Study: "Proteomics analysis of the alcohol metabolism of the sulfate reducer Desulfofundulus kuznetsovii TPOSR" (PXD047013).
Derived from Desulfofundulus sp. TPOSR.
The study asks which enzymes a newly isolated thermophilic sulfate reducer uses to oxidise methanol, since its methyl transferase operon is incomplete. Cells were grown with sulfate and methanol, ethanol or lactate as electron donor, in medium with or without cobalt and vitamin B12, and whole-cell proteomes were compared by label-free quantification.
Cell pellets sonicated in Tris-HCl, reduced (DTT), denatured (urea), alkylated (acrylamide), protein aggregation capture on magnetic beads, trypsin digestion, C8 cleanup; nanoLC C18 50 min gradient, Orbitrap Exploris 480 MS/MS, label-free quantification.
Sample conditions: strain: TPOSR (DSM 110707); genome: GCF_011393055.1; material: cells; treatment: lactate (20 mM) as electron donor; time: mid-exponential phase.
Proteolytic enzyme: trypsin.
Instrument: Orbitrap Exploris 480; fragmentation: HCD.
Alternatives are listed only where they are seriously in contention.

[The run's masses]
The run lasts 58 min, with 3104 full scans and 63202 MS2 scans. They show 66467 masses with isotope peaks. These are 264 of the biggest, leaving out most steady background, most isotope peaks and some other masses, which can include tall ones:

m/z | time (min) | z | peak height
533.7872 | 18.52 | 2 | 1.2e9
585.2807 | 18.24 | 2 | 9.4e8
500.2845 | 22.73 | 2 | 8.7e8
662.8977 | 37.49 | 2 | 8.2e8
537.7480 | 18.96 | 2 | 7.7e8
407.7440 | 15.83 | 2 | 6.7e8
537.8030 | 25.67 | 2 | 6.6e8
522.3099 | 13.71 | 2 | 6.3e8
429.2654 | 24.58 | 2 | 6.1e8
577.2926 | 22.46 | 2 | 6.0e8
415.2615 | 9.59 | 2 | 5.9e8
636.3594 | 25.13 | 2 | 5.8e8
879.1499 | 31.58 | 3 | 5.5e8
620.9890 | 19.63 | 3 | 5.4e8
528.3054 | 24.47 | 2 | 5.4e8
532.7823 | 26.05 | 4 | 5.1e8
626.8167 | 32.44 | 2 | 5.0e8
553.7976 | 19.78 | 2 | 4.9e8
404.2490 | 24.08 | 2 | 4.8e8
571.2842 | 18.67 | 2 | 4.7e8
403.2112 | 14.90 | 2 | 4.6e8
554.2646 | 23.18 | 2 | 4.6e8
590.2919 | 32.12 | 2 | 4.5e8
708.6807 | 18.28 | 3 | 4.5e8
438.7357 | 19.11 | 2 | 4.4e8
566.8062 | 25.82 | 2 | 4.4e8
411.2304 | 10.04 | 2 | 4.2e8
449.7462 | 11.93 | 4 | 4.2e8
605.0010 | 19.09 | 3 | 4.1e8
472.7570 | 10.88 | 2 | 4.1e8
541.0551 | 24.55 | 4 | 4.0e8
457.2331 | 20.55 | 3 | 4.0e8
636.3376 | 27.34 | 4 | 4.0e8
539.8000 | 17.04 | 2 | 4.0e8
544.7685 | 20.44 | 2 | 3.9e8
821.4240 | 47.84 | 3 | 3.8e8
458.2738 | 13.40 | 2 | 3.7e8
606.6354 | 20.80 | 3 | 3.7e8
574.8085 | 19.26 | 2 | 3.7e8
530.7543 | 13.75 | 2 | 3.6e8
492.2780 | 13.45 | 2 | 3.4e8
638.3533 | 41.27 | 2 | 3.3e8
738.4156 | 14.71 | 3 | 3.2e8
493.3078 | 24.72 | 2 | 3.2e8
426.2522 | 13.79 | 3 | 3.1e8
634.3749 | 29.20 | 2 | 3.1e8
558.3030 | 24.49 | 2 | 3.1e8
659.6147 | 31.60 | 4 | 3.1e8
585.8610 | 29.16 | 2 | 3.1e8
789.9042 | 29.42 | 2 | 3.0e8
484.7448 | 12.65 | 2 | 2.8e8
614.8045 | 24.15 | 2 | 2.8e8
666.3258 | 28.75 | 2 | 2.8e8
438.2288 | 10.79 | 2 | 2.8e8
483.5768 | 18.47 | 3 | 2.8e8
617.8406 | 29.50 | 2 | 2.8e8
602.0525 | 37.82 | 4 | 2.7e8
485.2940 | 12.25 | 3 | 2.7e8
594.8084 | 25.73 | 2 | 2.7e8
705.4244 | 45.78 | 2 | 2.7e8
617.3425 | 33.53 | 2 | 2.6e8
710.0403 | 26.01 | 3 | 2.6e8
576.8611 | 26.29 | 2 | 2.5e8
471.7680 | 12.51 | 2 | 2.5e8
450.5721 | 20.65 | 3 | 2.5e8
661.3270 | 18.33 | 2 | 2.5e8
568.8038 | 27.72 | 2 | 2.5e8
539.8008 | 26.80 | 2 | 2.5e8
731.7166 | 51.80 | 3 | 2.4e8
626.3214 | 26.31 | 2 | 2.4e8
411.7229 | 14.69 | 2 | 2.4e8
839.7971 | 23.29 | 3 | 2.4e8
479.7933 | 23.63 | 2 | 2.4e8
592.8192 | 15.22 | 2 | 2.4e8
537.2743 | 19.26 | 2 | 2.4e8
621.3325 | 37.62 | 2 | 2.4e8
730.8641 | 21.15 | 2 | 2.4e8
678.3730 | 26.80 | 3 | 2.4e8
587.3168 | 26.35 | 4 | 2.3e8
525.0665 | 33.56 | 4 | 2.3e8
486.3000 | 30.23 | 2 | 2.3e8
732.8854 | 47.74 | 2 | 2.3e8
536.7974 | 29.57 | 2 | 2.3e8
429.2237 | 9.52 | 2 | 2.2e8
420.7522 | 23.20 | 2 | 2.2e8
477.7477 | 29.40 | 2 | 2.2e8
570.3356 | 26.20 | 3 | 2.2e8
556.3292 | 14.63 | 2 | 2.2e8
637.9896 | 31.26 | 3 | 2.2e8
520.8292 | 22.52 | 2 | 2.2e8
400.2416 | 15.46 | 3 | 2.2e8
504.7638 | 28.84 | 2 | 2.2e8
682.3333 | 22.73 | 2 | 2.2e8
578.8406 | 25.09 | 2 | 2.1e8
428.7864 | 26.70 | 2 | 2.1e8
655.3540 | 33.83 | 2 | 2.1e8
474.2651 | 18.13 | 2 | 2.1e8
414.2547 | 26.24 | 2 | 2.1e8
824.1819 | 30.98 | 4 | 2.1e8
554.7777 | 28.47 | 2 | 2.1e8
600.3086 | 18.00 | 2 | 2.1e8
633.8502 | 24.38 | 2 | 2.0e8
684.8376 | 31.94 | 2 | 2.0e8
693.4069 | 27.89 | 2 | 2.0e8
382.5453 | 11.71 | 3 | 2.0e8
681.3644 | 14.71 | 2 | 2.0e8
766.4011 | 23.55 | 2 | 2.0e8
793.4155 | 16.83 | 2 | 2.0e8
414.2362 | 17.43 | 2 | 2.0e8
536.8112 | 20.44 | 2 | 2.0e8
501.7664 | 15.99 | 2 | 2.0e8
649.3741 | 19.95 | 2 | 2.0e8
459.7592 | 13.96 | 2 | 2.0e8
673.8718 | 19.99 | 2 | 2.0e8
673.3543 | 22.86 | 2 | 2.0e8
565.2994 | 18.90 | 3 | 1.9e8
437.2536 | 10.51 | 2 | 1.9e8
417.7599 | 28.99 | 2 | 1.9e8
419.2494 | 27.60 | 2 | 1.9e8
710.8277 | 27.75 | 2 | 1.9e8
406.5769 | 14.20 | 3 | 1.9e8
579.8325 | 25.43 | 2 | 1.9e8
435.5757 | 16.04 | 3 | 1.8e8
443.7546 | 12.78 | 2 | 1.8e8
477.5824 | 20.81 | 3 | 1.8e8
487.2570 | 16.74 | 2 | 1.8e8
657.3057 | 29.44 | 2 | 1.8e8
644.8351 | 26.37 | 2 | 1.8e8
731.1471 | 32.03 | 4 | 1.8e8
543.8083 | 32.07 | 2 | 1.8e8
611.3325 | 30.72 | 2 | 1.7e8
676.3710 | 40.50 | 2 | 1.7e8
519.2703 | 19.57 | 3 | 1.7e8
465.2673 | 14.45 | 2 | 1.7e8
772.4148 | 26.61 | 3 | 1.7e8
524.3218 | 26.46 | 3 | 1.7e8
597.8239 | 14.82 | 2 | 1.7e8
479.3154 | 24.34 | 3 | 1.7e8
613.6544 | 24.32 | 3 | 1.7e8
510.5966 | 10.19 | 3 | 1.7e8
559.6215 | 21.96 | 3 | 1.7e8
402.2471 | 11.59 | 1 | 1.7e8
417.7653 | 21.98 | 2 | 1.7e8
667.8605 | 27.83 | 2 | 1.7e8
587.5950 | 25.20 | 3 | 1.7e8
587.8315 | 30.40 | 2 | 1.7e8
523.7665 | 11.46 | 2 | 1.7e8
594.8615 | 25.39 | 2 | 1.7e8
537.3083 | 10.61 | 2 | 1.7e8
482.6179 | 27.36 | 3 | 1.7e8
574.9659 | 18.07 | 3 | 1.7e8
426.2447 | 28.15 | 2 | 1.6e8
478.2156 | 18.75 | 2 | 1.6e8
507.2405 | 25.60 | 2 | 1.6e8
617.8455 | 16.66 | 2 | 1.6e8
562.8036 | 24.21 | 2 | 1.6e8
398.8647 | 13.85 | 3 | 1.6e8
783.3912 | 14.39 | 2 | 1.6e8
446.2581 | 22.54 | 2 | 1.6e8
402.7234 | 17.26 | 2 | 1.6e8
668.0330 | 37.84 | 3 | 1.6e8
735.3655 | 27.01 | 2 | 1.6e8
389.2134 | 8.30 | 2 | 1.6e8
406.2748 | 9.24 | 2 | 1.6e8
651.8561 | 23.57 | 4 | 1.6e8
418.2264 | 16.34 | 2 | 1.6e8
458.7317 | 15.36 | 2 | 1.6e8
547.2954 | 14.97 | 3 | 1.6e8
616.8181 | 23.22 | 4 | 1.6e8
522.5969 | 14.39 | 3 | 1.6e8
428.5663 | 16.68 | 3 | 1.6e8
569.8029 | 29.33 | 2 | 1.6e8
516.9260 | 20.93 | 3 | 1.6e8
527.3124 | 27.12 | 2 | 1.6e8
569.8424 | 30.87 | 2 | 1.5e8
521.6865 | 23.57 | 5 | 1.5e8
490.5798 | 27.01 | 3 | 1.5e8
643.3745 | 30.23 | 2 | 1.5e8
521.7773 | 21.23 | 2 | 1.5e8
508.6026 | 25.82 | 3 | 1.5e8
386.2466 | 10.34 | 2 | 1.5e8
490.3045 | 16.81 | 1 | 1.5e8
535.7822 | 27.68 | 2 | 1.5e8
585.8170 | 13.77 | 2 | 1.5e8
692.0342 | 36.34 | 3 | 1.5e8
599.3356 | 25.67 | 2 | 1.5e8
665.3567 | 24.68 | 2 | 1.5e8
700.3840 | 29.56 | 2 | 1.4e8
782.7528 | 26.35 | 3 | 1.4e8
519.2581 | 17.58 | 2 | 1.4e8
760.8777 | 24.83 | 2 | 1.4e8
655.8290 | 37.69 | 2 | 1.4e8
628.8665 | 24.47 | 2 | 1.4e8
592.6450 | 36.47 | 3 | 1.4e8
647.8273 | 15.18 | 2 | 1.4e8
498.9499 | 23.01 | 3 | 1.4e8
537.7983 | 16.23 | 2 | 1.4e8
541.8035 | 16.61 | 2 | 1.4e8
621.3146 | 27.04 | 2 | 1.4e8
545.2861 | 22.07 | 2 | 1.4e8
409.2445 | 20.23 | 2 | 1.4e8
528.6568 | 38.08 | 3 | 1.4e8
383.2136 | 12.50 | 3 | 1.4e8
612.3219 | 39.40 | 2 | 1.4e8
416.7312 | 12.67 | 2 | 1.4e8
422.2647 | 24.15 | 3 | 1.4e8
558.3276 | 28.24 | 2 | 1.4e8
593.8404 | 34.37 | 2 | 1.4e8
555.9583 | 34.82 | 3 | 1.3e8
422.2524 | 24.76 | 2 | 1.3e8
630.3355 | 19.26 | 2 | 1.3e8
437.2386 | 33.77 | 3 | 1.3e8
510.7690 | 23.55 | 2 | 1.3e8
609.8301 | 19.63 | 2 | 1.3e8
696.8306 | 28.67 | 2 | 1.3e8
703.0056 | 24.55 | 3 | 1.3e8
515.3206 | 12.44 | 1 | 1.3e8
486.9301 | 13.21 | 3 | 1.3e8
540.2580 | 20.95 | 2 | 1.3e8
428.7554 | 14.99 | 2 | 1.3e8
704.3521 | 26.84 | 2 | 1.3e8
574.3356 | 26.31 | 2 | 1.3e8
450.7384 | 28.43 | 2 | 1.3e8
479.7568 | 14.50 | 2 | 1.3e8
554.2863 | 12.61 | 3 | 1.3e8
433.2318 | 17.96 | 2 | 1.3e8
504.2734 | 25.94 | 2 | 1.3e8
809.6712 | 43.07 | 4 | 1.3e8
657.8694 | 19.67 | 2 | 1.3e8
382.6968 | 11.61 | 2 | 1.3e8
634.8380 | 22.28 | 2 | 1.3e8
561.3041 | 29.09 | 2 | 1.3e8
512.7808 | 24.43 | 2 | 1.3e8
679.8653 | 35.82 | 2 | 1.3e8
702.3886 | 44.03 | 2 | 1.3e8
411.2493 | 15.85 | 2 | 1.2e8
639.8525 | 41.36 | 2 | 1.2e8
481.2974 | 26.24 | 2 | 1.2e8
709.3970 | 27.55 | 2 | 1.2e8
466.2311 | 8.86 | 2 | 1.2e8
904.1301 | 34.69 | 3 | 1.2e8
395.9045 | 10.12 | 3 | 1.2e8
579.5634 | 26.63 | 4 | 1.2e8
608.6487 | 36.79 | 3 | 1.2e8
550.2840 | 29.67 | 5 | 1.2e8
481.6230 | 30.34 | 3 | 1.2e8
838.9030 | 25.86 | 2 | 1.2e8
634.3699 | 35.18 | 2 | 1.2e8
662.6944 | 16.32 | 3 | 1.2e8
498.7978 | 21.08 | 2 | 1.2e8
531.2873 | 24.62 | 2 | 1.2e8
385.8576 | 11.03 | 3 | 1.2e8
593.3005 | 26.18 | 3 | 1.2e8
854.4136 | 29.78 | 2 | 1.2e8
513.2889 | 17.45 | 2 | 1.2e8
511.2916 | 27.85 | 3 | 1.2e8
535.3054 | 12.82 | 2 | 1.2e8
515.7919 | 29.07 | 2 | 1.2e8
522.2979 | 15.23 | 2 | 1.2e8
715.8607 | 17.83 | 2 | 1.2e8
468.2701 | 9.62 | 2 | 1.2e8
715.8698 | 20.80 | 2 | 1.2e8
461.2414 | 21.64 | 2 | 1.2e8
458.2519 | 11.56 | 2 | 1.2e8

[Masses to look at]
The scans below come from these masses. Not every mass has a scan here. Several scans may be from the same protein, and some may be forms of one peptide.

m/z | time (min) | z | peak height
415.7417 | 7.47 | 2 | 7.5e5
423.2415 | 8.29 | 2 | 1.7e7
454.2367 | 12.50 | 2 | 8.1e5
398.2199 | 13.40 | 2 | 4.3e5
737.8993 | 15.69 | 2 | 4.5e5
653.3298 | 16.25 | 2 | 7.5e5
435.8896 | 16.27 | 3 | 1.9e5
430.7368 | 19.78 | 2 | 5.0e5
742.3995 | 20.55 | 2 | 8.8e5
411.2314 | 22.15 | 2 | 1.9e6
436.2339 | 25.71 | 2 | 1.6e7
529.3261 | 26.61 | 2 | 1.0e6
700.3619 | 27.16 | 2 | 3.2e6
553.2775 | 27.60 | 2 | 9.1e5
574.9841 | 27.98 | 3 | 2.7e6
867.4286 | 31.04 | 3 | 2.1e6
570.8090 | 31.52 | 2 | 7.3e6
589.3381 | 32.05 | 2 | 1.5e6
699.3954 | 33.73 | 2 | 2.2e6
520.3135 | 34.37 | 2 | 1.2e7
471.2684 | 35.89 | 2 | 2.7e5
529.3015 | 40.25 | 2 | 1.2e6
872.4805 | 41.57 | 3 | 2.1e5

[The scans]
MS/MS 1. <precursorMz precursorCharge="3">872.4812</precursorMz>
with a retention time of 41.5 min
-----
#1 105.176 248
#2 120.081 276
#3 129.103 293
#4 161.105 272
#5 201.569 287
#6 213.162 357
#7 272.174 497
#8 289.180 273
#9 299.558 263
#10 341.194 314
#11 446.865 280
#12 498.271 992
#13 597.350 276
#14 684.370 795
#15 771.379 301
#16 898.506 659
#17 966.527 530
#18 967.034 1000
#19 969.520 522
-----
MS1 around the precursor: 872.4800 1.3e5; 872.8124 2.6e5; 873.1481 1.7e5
What each peak is:
y2 +PR 272.174
y4 +PE 498.271
y6 +SV 684.370
y8 +TI 898.506
b2 +VL 213.162
Putative peptide: VLVSYYGTPTPINQLATISVPEPR
Confidence: probable, 90%
Source protein: Ribosome-recycling factor (frr, A0A1M6B384, Desulfofundulus thermosubterraneus)

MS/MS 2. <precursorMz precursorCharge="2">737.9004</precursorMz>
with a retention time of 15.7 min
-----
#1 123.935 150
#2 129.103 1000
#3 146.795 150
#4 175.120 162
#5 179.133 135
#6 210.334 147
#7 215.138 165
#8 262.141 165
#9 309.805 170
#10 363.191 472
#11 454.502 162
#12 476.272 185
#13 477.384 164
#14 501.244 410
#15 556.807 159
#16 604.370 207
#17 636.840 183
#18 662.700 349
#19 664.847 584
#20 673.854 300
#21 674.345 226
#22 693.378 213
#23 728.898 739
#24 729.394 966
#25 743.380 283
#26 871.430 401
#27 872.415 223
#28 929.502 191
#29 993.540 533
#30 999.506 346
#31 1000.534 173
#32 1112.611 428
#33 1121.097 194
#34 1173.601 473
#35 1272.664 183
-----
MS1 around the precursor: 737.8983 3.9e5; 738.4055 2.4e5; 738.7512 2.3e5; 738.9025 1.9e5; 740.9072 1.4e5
What each peak is:
y2 +DK 262.141
y3 +T 363.191
y4 +L 476.272
y5 +K 604.370
b4 501.244
b7 +EIQ 871.430
b9 +KL 1112.611
b9 2+ 556.807
b11 2+ +TD 664.847
y1-H2O 129.103
precursor-H2O 2+ 728.898
LT internal 215.138
precursor-H2O 2+ isotope 729.394
Putative peptide: RTQDEIQKLTDK
Confidence: secure, 99%
Source protein: Ribosome-recycling factor (frr, A0A1M6B384, Desulfofundulus thermosubterraneus)

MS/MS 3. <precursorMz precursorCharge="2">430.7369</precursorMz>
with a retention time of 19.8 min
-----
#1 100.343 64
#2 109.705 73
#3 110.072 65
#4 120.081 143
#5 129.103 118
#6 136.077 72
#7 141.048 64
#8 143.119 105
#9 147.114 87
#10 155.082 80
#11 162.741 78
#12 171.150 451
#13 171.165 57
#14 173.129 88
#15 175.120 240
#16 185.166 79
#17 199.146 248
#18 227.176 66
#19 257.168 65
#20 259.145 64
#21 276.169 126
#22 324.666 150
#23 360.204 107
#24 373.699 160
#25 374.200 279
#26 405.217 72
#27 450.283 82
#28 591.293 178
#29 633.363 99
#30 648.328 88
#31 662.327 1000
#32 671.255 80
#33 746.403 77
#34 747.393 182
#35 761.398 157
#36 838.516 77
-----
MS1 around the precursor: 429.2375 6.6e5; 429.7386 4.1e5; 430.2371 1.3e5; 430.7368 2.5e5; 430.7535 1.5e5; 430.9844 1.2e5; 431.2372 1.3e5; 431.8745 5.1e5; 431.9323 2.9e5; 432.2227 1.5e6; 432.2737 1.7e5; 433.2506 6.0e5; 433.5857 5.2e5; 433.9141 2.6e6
What each peak is:
y1 +R 175.120
y2 +T 276.169
y4 +WE 591.293
y5 +A 662.327
y6 +V 761.398
b2 +VV 199.146
y2-NH3 259.145
a2 171.150
Putative peptide: VVAWETR
Confidence: secure, 99%
Source protein: ATP synthase (SAMN02745219_02099, A0A1M6HU19, Desulfofundulus thermosubterraneus)

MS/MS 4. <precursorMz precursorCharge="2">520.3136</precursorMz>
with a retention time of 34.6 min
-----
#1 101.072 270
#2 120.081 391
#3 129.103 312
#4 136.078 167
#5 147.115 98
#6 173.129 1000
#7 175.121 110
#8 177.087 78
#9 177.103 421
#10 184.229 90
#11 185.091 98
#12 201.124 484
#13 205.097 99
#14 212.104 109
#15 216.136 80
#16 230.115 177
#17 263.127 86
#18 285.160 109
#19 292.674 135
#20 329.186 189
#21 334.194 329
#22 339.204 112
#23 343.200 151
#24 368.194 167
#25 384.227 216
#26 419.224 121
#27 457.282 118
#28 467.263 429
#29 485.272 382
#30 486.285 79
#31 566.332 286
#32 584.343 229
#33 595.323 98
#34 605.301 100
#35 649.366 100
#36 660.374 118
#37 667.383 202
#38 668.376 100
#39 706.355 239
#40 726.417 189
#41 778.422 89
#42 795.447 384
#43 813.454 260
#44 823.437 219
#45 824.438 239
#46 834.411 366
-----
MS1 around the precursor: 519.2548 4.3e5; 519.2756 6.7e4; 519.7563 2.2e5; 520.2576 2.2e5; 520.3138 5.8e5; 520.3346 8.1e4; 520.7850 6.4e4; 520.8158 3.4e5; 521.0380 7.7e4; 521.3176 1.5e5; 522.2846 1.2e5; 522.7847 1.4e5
What each peak is: none
Putative peptide: no reliable match

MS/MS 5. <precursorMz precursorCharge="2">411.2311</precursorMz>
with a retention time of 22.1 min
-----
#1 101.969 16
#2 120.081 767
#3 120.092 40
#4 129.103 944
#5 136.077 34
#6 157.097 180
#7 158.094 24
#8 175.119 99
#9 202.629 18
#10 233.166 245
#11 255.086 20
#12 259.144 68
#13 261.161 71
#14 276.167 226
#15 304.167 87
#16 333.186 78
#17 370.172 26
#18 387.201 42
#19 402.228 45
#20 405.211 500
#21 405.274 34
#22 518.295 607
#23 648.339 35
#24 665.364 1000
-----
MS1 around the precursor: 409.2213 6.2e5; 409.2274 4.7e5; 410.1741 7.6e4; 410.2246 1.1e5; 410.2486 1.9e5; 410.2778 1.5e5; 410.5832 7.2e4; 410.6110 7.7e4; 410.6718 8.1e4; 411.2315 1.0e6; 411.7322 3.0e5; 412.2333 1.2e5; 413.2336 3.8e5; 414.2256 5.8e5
What each peak is:
y1 +R 175.119
y2 +T 276.167
y3 +E 405.211
y4 +L 518.295
y5 +F 665.364
y5 2+ 333.186
b2 +GV 157.097
b3 +F 304.167
y1-NH3 158.094
y2-NH3 259.144
y3-H2O 387.201
y5-NH3 648.339
a2 129.103
precursor-H2O 2+ 402.228
FL-CO internal 233.166
FL internal 261.161
imm(F) 120.081
Putative peptide: GVFLETR
Confidence: secure, 99%
Source protein: mannose-1-phosphate guanylyltransferase (SAMN02745219_01535, A0A1M6FSL7, Desulfofundulus thermosubterraneus)

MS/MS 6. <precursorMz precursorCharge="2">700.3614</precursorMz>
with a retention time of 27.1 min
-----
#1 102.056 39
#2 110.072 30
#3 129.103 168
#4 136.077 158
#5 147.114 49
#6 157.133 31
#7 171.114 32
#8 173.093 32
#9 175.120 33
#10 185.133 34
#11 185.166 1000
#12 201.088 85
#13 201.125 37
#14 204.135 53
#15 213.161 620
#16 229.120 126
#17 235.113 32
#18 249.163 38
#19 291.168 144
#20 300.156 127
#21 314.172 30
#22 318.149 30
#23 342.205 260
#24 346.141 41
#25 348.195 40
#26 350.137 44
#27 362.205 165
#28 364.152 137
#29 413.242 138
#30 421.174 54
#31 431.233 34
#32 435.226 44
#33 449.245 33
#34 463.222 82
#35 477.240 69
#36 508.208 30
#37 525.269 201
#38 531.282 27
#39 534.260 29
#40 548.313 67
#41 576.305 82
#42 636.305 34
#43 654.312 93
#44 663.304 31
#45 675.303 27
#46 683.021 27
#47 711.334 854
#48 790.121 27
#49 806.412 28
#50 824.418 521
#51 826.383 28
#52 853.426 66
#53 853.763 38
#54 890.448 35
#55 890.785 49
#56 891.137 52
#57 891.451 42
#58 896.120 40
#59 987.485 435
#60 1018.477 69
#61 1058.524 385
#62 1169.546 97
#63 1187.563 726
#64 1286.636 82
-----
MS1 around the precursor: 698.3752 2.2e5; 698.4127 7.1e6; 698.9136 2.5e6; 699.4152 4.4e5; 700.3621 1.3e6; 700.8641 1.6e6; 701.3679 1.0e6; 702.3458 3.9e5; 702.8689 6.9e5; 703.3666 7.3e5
What each peak is:
y1 +K 147.114
y2 +G 204.135
y3 +S 291.168
y4 +A 362.205
y5 +Y 525.269
y6 +E 654.312
y7 +G 711.334
y8 +I 824.418
y9 +Y 987.485
y10 +A 1058.524
y11 +E 1187.563
y12 +V 1286.636
b2 +IV 213.161
b3 +E 342.205
b4 +A 413.242
b5 +Y 576.305
y1-H2O 129.103
y6-H2O 636.305
y8-H2O 806.412
y11-H2O 1169.546
a2 185.166
a5 548.313
IG internal 171.114
EA-CO internal 173.093
EA internal 201.088
VE-CO internal 201.125
VE internal 229.120
VEA internal 300.156
EAY-H2O internal 346.141
AYI internal 348.195
GEY internal 350.137
EAY internal 364.152
GEYA internal 421.174
VEAY internal 463.222
EAYI internal 477.240
imm(E) 102.056
imm(Y) 136.077
Putative peptide: IVEAYIGEYASGK
Confidence: secure, 99%
Source protein: ATP synthase (SAMN02745219_02099, A0A1M6HU19, Desulfofundulus thermosubterraneus)

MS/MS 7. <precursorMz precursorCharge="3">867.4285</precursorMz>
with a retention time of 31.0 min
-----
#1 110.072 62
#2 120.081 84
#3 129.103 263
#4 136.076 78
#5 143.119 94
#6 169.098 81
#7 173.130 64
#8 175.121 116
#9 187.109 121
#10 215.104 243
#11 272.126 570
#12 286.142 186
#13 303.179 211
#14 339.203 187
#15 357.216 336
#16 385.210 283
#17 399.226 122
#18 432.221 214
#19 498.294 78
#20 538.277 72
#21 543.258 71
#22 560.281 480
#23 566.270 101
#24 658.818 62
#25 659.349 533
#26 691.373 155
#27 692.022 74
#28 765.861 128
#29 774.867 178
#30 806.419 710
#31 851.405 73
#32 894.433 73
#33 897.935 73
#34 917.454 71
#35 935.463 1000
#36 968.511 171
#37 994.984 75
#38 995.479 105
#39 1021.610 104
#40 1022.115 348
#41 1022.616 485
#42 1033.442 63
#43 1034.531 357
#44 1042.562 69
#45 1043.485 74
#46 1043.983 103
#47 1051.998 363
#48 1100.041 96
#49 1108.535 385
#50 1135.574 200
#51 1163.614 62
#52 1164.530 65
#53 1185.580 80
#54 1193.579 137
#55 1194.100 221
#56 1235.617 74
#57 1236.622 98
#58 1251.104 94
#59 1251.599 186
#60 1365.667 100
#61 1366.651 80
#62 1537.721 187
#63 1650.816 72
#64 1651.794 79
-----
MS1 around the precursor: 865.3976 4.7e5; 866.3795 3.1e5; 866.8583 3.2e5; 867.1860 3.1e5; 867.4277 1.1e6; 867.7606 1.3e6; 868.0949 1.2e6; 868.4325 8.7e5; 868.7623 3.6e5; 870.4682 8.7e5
What each peak is:
y1 +R 175.121
y3 +GA 303.179
y4 +E 432.221
y5 +Q 560.281
y6 +V 659.349
y7 +F 806.419
y8 +E 935.463
y9 +V 1034.531
y10 +T 1135.574
y11 +T 1236.622
y12 +E 1365.667
y14 +GD 1537.721
y15 +L 1650.816
y16 2+ +H 894.433
y18 2+ +NS 994.984
y19 2+ +N 1051.998
y20 2+ +I 1108.535
y22 2+ +GL 1193.579
y23 2+ +D 1251.104
b2 +VD 215.104
b3 +G 272.126
b4 +L 385.210
b5 +I 498.294
b12 1235.617
b17 2+ 897.935
y5-NH3 543.258
y8-H2O 917.454
y19-NH3 2+ 1043.485
b15-H2O 2+ 774.867
a2 187.109
a4 357.216
DGL internal 286.142
DGLI internal 399.226
imm(H) 110.072
imm(F) 120.081
y18 2+ isotope 995.479
y19-NH3 2+ isotope 1043.983
y23 2+ isotope 1251.599
Putative peptide: VDGLINNSHLGDETTVEFVQEGAR
Confidence: secure, 99%
Source protein: ATP synthase (SAMN02745219_02099, A0A1M6HU19, Desulfofundulus thermosubterraneus)

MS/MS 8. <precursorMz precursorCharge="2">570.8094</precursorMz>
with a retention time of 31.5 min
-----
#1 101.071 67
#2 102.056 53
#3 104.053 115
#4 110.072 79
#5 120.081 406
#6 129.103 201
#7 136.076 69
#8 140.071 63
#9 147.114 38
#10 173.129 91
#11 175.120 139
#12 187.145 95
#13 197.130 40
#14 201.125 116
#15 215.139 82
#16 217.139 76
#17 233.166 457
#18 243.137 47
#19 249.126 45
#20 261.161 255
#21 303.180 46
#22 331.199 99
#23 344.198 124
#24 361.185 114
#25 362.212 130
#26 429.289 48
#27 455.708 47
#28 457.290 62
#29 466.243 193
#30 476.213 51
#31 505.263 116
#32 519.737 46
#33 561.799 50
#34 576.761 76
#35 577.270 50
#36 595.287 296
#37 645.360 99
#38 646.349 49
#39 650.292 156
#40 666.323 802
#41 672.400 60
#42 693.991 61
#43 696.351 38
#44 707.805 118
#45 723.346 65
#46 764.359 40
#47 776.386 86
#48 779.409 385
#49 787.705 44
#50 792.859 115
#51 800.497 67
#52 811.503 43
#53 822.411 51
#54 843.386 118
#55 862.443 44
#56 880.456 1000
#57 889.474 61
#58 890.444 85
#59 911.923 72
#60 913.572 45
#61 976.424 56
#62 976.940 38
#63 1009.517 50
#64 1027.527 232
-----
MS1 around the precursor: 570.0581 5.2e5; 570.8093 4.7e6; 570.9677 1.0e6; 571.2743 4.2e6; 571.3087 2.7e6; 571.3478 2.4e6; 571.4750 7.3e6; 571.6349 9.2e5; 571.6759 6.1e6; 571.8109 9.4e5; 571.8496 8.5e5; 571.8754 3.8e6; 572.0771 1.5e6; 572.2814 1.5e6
What each peak is:
y1 +R 175.120
y3 +AG 303.180
y4 +Y 466.243
y5 +E 595.287
y6 +A 666.323
y7 +L 779.409
y8 +T 880.456
y9 +F 1027.527
b2 +IF 261.161
b3 +T 362.212
y8-H2O 862.443
y9-H2O 1009.517
y9-H2O 2+ 505.263
b3-H2O 344.198
a2 233.166
precursor-H2O 2+ 561.799
TL-CO internal 187.145
TL-H2O internal 197.130
TL internal 215.139
FT internal 249.126
imm(E) 102.056
imm(F) 120.081
imm(Y) 136.076
Putative peptide: IFTLAEYAGR
Confidence: secure, 99%
Source protein: Protein-tyrosine phosphatase (SAMN02745219_02052, A0A1M6HMX2, Desulfofundulus thermosubterraneus)

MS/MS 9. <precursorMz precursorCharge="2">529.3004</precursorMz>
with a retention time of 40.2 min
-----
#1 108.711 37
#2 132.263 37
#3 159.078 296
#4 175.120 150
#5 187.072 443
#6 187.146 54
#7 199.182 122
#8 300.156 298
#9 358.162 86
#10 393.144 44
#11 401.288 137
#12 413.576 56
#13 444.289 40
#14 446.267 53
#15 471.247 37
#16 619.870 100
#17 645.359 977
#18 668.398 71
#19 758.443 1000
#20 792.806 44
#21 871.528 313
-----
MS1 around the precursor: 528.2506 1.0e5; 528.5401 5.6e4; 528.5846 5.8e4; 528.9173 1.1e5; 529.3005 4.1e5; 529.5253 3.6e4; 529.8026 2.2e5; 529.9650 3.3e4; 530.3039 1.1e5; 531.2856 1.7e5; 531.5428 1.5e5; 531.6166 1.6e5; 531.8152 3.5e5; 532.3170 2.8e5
What each peak is:
y6 645.359
y7 +I 758.443
y8 +L 871.528
b2 +GE 187.072
b3 +L 300.156
a2 159.078
ELID internal 471.247
Putative peptide: GELIDVVANK
Confidence: favoured, 75%
Could also be: something else, outside chance, 25%
Source protein: DNA-binding protein (GFC01_06030, A0A6N7IRR9, Desulfofundulus thermobenzoicus), if the peptide is right

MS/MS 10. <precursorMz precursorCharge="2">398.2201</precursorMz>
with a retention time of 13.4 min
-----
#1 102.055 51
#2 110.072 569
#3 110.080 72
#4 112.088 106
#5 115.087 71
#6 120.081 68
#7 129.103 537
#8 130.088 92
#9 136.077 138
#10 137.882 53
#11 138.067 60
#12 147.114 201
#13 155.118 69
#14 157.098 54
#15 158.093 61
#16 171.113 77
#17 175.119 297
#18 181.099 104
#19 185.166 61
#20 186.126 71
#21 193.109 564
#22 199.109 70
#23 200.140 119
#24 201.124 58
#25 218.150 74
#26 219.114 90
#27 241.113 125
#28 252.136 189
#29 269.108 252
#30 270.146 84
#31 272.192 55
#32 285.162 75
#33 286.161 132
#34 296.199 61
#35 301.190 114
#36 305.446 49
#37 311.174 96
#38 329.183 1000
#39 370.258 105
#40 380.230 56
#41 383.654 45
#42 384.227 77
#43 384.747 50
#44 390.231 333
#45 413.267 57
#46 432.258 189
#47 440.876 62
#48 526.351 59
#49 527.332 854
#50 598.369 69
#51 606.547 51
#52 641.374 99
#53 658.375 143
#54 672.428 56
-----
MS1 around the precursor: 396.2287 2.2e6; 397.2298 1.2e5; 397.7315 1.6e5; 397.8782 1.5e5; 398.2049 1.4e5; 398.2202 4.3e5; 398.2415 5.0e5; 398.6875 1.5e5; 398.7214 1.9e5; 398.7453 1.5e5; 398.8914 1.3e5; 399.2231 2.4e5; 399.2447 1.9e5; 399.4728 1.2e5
What each peak is:
y1 +R 175.119
y5 527.332
y6 +M 658.375
b2 +HM 269.108
y1-NH3 158.093
a2 241.113
imm(H) 110.072
imm(R-NH3) 112.088
Putative peptide: HMPALAR
Confidence: outside chance, 35%
Could also be: something else, favoured, 65%
Source protein: Type IV secretion system protein VirD4 (SAMN02745219_01291, A0A1M6EV57, Desulfofundulus thermosubterraneus), if the peptide is right

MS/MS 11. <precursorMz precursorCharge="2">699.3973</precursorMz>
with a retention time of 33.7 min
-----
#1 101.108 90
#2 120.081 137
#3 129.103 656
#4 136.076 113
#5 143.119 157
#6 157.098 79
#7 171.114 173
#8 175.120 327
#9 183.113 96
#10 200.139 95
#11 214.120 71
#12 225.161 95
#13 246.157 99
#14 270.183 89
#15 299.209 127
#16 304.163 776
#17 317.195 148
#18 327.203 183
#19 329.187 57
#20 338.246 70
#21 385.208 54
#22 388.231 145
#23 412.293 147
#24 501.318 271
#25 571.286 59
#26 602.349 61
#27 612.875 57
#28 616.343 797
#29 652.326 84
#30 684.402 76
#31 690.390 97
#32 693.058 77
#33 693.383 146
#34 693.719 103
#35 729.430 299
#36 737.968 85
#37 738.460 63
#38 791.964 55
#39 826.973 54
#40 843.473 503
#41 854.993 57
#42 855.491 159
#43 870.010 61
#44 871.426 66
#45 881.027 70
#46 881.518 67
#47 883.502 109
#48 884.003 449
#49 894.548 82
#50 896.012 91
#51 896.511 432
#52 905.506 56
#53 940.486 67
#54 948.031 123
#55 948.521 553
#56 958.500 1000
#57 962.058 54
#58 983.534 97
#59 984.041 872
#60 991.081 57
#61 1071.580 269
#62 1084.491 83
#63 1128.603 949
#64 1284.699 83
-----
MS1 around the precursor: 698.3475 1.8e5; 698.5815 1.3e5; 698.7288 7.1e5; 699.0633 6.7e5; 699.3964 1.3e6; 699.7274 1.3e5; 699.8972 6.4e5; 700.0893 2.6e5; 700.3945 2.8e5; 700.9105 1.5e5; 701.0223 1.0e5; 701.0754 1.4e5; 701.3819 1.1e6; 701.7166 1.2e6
What each peak is:
y1 +R 175.120
y2 +A 246.157
y3 +A 317.195
y4 +A 388.231
y5 +L 501.318
y6 +D 616.343
y7 +I 729.430
y8 +N 843.473
y9 +D 958.500
y10 +L 1071.580
y11 +G 1128.603
y13 +GV 1284.699
b2 +LG 171.114
b3 +V 270.183
b4 +G 327.203
y9-H2O 940.486
b7-NH3 652.326
a2 143.119
a4 299.209
precursor-H2O 2+ 690.390
GV-CO internal 129.103
GV internal 157.098
GVG internal 214.120
VGLD internal 385.208
Putative peptide: LGVGLDNIDLAAAR
Confidence: secure, 99%
Source protein: 2-oxoglutarate reductase (SAMN02745219_00779, A0A1M6CW12, Desulfofundulus thermosubterraneus)

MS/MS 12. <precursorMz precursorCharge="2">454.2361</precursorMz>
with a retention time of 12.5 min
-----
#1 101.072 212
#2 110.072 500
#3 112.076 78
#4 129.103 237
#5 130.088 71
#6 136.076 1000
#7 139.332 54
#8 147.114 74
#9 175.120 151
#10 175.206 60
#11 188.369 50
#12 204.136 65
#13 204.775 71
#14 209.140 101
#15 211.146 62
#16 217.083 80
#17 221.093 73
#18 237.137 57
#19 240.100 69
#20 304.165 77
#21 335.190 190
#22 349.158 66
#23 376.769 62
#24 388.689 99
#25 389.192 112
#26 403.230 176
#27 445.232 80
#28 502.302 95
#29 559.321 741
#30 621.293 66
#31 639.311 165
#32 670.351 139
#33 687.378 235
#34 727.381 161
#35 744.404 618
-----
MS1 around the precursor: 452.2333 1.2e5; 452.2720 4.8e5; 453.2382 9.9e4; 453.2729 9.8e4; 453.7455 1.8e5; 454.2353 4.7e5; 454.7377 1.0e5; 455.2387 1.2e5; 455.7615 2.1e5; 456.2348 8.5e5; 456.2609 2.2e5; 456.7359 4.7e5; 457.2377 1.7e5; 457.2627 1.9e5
What each peak is:
y1 +R 175.120
y2 +E 304.165
y3 +V 403.230
y4 +V 502.302
y5 +G 559.321
y6 +Q 687.378
y7 +G 744.404
b2 +YG 221.093
b3 +Q 349.158
y6-NH3 670.351
y6-H2O 2+ 335.190
y7-NH3 727.381
precursor-H2O 2+ 445.232
imm(Q) 101.072
imm(Y) 136.076
Putative peptide: YGQGVVER
Confidence: secure, 99%
Source protein: Cell division protein FtsX (SAMN02745219_00568, A0A1M6C247, Desulfofundulus thermosubterraneus)

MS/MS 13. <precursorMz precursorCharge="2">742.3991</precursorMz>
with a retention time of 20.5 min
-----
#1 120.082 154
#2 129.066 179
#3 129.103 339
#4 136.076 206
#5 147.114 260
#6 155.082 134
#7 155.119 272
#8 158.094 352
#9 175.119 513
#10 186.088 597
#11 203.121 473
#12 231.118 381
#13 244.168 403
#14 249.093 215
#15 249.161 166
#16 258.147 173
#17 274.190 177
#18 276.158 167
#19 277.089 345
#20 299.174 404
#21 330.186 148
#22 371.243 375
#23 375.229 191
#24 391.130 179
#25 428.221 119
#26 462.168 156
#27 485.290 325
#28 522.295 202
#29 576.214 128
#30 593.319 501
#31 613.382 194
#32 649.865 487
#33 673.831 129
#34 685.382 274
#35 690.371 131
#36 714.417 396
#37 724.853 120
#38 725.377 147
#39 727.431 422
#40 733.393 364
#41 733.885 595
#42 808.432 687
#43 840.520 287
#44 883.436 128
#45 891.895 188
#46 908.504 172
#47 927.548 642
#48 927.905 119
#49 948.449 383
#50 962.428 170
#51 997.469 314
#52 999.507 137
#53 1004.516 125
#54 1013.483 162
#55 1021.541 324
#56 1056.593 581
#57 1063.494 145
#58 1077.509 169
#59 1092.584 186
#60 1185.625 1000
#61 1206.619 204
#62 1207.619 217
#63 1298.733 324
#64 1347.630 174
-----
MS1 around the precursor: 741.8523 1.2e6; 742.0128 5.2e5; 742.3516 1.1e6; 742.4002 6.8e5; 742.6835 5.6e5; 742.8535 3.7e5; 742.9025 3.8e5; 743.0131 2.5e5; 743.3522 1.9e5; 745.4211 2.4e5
What each peak is:
y1 +R 175.119
y2 +V 274.190
y3 +P 371.243
y4 +N 485.290
y5 +K 613.382
y6 +N 727.431
y7 +L 840.520
y8 +S 927.548
y9 +E 1056.593
y10 +E 1185.625
y10 2+ 593.319
y11 +L 1298.733
y11 2+ 649.865
y12 2+ +A 685.382
b2 +NA 186.088
b3 +L 299.174
b4 +E 428.221
b9 999.507
a2 158.094
precursor-H2O 2+ 733.393
precursor-NH3 2+ 733.885
Putative peptide: NALEESLNKNPVR
Confidence: secure, 99%
Source protein: Anti-sigma F factor antagonist (SAMN02745219_01976, A0A1M6HDD7, Desulfofundulus thermosubterraneus)

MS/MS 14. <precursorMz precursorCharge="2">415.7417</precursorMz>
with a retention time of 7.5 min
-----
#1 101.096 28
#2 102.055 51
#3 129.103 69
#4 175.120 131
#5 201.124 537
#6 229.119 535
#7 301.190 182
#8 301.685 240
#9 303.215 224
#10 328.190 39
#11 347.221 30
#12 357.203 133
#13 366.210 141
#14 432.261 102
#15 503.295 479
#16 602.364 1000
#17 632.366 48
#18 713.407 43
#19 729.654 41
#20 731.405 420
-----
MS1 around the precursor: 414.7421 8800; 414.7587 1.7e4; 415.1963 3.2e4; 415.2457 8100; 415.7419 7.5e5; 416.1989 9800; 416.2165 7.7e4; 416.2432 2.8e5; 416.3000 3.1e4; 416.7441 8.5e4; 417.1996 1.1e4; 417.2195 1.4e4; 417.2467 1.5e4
What each peak is:
y1 +R 175.120
y2 +K 303.215
y3 +E 432.261
y4 +A 503.295
y5 +V 602.364
y5 2+ 301.685
y6 +E 731.405
y6 2+ 366.210
b2 +VE 229.119
b3 +V 328.190
y6-H2O 713.407
y6-H2O 2+ 357.203
a2 201.124
imm(E) 102.055
Putative peptide: VEVAEKR
Confidence: secure, 99%
Source protein: Protein translocase subunit SecD (secD, A0A1M6H7R8, Desulfofundulus thermosubterraneus)

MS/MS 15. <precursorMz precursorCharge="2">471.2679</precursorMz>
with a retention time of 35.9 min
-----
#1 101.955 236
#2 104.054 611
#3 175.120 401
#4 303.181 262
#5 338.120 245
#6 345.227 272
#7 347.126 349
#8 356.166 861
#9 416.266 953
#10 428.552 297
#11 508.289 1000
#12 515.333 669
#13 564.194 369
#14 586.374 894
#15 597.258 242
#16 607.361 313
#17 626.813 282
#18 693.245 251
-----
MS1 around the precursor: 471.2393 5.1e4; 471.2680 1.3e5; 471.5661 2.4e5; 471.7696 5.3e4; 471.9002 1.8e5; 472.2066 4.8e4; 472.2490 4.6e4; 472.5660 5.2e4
What each peak is:
y1 +R 175.120
y2 +Q 303.181
y3 +I 416.266
y4 +V 515.333
y5 +A 586.374
b3 +(pyro)-QLM 356.166
imm(M) 104.054
Putative peptide: (pyro)-QLMAVIQR
Confidence: secure, 99%
Source protein: Protein translocase subunit SecD (secD, A0A1M6H7R8, Desulfofundulus thermosubterraneus)

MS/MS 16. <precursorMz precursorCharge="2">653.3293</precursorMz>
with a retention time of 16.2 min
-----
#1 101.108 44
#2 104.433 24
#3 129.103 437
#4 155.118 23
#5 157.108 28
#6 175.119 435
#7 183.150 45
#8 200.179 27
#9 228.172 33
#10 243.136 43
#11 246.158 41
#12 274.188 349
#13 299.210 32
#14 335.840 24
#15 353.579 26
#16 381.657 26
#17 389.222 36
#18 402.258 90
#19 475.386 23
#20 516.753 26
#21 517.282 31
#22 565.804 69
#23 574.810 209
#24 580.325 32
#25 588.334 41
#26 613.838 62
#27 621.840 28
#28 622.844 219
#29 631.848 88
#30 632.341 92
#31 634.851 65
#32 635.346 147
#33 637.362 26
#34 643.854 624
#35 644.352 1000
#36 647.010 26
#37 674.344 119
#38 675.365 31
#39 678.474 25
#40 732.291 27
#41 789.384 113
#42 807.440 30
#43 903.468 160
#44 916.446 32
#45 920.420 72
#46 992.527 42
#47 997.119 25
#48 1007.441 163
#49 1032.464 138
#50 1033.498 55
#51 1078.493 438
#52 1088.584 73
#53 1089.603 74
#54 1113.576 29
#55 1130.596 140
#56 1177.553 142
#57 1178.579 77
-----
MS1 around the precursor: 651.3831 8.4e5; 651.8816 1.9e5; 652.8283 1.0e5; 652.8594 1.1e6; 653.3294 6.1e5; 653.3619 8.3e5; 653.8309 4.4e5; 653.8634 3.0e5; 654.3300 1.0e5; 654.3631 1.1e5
What each peak is:
y1 +R 175.119
y2 +V 274.188
y6 674.344
y7 +D 789.384
y8 +M 920.420
y9 +S 1007.441
y10 +A 1078.493
y11 +V 1177.553
b2 +KV 228.172
b3 +A 299.210
b5 +SM 517.282
b10 1032.464
y1-H2O 157.108
a1 101.108
a2 200.179
Putative peptide: KVASMDGVEDVR
Confidence: secure, 99%
Source protein: Cell division protein FtsX (SAMN02745219_00568, A0A1M6C247, Desulfofundulus thermosubterraneus)

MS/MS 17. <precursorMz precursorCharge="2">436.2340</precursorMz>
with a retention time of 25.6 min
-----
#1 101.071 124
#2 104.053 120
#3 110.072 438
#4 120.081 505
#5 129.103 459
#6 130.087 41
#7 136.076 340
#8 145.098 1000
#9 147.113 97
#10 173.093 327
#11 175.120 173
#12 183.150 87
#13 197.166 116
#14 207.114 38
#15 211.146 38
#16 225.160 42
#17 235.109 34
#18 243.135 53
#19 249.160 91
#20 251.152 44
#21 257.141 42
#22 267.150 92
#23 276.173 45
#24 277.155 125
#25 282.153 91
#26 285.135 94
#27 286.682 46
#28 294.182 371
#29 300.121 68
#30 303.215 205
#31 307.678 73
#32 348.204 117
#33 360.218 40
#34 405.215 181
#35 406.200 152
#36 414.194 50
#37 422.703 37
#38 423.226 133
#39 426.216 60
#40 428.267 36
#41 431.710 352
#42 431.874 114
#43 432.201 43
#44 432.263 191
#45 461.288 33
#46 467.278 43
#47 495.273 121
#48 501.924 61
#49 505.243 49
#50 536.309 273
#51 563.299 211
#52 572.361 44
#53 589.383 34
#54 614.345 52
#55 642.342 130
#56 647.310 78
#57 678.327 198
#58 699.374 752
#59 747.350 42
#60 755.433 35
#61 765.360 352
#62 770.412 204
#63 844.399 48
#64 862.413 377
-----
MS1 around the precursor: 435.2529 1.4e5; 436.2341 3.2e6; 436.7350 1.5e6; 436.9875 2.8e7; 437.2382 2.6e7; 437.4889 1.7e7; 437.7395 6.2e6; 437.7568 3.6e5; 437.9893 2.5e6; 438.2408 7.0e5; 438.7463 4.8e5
What each peak is:
y1 +K 147.113
y2 +F 294.182
y3 +E 423.226
y4 +L 536.309
y5 +Y 699.374
y6 +A 770.412
b2 +TA 173.093
y1-H2O 129.103
y1-NH3 130.087
y2-H2O 276.173
y2-NH3 277.155
y3-H2O 405.215
y3-NH3 406.200
a2 145.098
AY-CO internal 207.114
AY internal 235.109
LE internal 243.135
imm(F) 120.081
imm(Y) 136.076
Putative peptide: TAYLEFK
Confidence: secure, 99%
Source protein: Protein translocase subunit SecD (secD, A0A1M6H7R8, Desulfofundulus thermosubterraneus)

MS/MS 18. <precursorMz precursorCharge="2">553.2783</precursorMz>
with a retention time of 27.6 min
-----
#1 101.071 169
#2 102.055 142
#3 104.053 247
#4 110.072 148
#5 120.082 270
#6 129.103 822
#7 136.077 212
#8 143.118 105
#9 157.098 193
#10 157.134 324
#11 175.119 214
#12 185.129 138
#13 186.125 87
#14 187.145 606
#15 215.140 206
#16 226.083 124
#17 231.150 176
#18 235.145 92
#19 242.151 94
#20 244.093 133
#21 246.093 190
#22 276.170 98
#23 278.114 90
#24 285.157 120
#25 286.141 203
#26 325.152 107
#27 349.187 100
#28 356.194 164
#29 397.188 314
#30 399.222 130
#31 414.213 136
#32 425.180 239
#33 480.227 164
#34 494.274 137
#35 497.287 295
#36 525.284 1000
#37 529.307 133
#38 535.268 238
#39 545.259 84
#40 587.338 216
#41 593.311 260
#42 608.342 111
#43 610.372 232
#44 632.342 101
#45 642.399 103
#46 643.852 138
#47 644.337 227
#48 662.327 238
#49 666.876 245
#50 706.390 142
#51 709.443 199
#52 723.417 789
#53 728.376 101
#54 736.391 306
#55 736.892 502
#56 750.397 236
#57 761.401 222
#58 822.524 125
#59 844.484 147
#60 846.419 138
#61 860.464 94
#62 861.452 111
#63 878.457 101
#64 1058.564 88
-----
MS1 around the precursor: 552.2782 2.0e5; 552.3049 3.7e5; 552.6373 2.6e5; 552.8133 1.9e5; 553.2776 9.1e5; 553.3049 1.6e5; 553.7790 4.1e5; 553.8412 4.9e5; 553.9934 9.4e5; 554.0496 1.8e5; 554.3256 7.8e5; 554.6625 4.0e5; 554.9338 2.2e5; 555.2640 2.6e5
Relative to scan 3, this peptide measures about 245.08 Da heavier. Shared peaks include scan 3's y1, y2, y5 and y6.
What each peak is:
y1 +R 175.119
y2 +T 276.170
y5 +AWE 662.327
y6 +V 761.401
y7 +V 860.464
b2 +MN 246.093
imm(E) 102.055
imm(M) 104.053
Putative peptide: MNVVAWETR
Confidence: favoured, 80%
Could also be: something else, outside chance, 20%
Source protein: ATP synthase (SAMN02745219_02099, A0A1M6HU19, Desulfofundulus thermosubterraneus), if the peptide is right

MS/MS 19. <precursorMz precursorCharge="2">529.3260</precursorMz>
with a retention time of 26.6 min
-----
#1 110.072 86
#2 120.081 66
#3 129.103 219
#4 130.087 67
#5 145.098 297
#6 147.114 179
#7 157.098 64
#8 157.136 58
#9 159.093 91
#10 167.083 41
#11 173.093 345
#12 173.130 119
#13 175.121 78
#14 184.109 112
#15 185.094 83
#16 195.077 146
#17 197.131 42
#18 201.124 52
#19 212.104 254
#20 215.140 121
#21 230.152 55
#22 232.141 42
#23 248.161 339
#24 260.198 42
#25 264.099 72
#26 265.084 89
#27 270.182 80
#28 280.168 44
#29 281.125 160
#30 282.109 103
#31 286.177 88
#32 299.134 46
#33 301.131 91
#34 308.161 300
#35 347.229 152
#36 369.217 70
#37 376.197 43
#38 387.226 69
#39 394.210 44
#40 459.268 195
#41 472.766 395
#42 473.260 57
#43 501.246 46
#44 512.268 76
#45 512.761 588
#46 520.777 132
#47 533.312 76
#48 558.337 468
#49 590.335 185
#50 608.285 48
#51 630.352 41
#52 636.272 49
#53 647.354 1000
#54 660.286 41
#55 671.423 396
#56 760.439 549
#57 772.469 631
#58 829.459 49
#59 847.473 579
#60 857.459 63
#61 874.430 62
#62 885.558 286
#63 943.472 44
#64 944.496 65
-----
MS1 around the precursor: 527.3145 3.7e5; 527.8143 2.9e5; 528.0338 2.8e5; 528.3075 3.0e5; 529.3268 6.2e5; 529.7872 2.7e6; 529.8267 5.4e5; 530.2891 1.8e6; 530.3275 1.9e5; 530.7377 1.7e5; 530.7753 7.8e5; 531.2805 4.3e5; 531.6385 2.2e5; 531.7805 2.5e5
What each peak is:
y1 +R 175.121
y2 +G 232.141
y4 +QV 459.268
y5 +V 558.337
y6 +L 671.423
y7 +T 772.469
y8 +L 885.558
b2 +AT 173.093
b3 +L 286.177
b4 +T 387.226
b4-H2O 369.217
a2 145.098
Putative peptide: ATLTLVQVGR
Confidence: secure, 99%
Source protein: Flagellar protein (fliO, A0A6N7IPA0, Desulfofundulus thermobenzoicus)

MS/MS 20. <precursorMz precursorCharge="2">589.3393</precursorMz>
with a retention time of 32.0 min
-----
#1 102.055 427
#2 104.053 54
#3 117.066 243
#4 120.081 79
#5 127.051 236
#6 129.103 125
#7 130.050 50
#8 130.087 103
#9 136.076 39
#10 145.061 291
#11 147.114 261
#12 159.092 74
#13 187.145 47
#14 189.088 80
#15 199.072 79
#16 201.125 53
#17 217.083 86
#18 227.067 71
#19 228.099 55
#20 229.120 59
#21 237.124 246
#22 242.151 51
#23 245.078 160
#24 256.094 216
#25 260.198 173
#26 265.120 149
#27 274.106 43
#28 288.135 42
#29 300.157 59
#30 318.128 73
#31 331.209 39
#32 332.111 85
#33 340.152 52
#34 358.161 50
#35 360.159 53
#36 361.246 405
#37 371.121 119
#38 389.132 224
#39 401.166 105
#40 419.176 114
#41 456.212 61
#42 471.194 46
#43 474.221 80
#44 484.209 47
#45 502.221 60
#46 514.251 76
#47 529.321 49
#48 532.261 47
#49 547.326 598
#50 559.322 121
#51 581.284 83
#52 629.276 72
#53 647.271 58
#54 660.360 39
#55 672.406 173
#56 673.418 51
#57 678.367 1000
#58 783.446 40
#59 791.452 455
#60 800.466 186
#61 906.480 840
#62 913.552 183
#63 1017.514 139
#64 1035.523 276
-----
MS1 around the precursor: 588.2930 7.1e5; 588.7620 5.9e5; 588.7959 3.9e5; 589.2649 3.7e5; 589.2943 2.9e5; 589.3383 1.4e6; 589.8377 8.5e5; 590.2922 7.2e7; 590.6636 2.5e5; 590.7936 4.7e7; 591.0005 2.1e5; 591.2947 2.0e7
What each peak is:
y3 +GVR 331.209
y5 +VE 559.322
y6 +I 672.406
y7 +Q 800.466
y8 +L 913.552
b2 +TY 265.120
y7-NH3 783.446
a2 237.124
imm(E) 102.055
imm(Y) 136.076
Putative peptide: TYLQIVEGVR
Confidence: probable, 90%
Source protein: Uncharacterized protein (SAMN02745219_03033, A0A1M6L1G2, Desulfofundulus thermosubterraneus)
Likely interfering peptide: GSEDIMWTIK/2 at m/z 590.29, with b2 145.061, y1 147.114, y2 260.198, b3 274.106, y3 361.246, b4 389.132, y4 547.326, y5 678.367, y6 791.452, y7 906.480, y8 1035.523

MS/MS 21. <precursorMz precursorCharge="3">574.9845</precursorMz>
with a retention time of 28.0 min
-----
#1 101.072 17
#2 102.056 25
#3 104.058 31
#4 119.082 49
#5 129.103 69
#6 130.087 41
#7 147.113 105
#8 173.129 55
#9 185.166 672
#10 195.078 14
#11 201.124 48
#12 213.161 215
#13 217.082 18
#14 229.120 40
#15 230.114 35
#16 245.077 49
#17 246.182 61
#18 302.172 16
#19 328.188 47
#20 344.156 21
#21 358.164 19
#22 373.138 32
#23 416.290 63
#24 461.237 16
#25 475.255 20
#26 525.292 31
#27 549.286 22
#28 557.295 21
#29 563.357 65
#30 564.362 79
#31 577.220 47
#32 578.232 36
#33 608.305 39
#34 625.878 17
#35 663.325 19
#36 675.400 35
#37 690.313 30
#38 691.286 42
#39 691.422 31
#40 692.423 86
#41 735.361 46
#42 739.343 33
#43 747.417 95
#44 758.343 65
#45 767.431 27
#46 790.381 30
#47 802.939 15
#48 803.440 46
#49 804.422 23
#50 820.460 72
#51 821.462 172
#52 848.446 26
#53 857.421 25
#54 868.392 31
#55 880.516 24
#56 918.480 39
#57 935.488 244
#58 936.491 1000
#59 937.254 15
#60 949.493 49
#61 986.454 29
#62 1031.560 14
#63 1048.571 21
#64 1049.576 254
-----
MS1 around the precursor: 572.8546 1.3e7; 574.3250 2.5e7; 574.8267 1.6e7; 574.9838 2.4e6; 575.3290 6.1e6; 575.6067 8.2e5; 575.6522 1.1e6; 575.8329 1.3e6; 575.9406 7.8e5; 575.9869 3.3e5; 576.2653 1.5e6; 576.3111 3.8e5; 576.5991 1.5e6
What each peak is:
y1 +K 147.113
y6 767.431
y7 +L 880.516
y12 2+ 747.417
b2 +TQ 230.114
y1-H2O 129.103
y1-NH3 130.087
y13-NH3 2+ 802.939
imm(Q) 101.072
imm(E) 102.056
Putative peptide: TQDEIQKLTDKYIK
Confidence: probable, 90%
Source protein: Ribosome-recycling factor (frr, A0A1M6B384, Desulfofundulus thermosubterraneus)

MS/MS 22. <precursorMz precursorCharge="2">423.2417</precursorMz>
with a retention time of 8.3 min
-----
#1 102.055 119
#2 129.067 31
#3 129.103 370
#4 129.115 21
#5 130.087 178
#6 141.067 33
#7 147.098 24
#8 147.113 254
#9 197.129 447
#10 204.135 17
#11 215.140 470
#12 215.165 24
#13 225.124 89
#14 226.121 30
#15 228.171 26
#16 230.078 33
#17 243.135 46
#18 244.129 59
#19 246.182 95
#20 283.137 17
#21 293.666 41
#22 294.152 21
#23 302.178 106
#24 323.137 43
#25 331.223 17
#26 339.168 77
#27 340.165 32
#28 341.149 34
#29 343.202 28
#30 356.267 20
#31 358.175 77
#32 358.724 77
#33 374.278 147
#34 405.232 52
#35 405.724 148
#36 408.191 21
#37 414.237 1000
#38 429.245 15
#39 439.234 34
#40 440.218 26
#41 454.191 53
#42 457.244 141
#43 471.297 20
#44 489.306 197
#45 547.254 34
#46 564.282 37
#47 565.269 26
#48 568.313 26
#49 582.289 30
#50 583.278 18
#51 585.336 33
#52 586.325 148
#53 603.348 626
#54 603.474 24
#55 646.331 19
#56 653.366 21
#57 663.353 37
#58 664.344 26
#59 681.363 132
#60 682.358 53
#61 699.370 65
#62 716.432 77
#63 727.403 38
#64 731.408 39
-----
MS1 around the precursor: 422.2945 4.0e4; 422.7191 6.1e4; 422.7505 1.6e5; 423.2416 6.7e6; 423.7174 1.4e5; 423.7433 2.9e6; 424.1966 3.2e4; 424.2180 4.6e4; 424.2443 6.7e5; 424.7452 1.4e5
What each peak is:
y1 +K 147.113
y2 +V 246.182
y3 +K 374.278
y4 +D 489.306
y5 +N 603.348
y5 2+ 302.178
y6 +L 716.432
y6 2+ 358.724
b2 +EL 243.135
b6 699.370
y1-H2O 129.103
y1-NH3 130.087
y2-H2O 228.171
y3-H2O 356.267
y4-H2O 471.297
y5-H2O 585.336
y5-NH3 586.325
y5-NH3 2+ 293.666
b2-H2O 225.124
b3-H2O 339.168
b4-H2O 454.191
b5-H2O 582.289
b5-NH3 583.278
b6-H2O 681.363
a1 102.055
a2 215.140
precursor-H2O 2+ 414.237
ND internal 230.078
DK internal 244.129
DKV internal 343.202
NDK internal 358.175
NDKV internal 457.244
Putative peptide: ELNDKVK
Confidence: probable, 95%
Source protein: Ribosome-recycling factor (frr, A0A1M6B384, Desulfofundulus thermosubterraneus)

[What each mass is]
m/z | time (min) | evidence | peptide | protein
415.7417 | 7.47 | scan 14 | VEVAEKR | secD
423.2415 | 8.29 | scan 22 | ELNDKVK | frr
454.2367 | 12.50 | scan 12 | YGQGVVER | Cell division protein FtsX (A0A1M6C247)
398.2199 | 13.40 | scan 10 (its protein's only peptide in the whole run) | HMPALAR (only a guess) | Type IV secretion system protein VirD4 (A0A1M6EV57), if the peptide is right (rests on one peptide)
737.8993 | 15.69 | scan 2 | RTQDEIQKLTDK | frr
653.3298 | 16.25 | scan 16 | KVASMDGVEDVR | Cell division protein FtsX (A0A1M6C247)
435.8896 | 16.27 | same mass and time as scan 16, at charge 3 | KVASMDGVEDVR | Cell division protein FtsX (A0A1M6C247)
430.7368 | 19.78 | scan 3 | VVAWETR | ATP synthase (A0A1M6HU19)
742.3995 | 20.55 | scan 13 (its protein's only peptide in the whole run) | NALEESLNKNPVR | Anti-sigma F factor antagonist (A0A1M6HDD7) (rests on one peptide)
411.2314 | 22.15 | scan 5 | GVFLETR | mannose-1-phosphate guanylyltransferase (A0A1M6FSL7)
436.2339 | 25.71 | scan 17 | TAYLEFK | secD
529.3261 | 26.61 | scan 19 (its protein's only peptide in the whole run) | ATLTLVQVGR | fliO (rests on one peptide)
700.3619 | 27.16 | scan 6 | IVEAYIGEYASGK | ATP synthase (A0A1M6HU19)
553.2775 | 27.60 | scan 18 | MNVVAWETR (uncertain) | ATP synthase (A0A1M6HU19), if the peptide is right
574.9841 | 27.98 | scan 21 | TQDEIQKLTDKYIK | frr
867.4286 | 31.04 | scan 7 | VDGLINNSHLGDETTVEFVQEGAR | ATP synthase (A0A1M6HU19)
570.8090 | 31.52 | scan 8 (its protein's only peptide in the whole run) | IFTLAEYAGR | Protein-tyrosine phosphatase (A0A1M6HMX2) (rests on one peptide)
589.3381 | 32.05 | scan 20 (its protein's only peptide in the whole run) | TYLQIVEGVR | Uncharacterized protein (A0A1M6L1G2) (rests on one peptide)
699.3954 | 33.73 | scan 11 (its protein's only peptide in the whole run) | LGVGLDNIDLAAAR | 2-oxoglutarate reductase (A0A1M6CW12) (rests on one peptide)
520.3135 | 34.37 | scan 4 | no label | -
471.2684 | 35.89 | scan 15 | (pyro)-QLMAVIQR | secD
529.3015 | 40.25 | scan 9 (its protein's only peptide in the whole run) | GELIDVVANK (uncertain) | DNA-binding protein (A0A6N7IRR9), if the peptide is right (rests on one peptide)
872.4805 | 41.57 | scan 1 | VLVSYYGTPTPINQLATISVPEPR | frr

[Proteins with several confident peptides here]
- Scans 1, 2, 21 and 22: 4 peptides of Ribosome-recycling factor (frr, A0A1M6B384, Desulfofundulus thermosubterraneus). These scans cover residues 41-64, 135-141 and 156-170 of its 186 residues.
- Scans 3, 6 and 7: 3 peptides of ATP synthase (SAMN02745219_02099, A0A1M6HU19, Desulfofundulus thermosubterraneus). These scans cover residues 11-23, 69-75 and 156-179 of its 227 residues. Scan 18 may belong here too.
- Scans 12 and 16: 2 peptides of Cell division protein FtsX (SAMN02745219_00568, A0A1M6C247, Desulfofundulus thermosubterraneus). These scans cover residues 142-161 of its 295 residues.
- Scans 14, 15 and 17: 3 peptides of Protein translocase subunit SecD (secD, A0A1M6H7R8, Desulfofundulus thermosubterraneus). These scans cover residues 75-82, 122-128 and 231-237 of its 415 residues.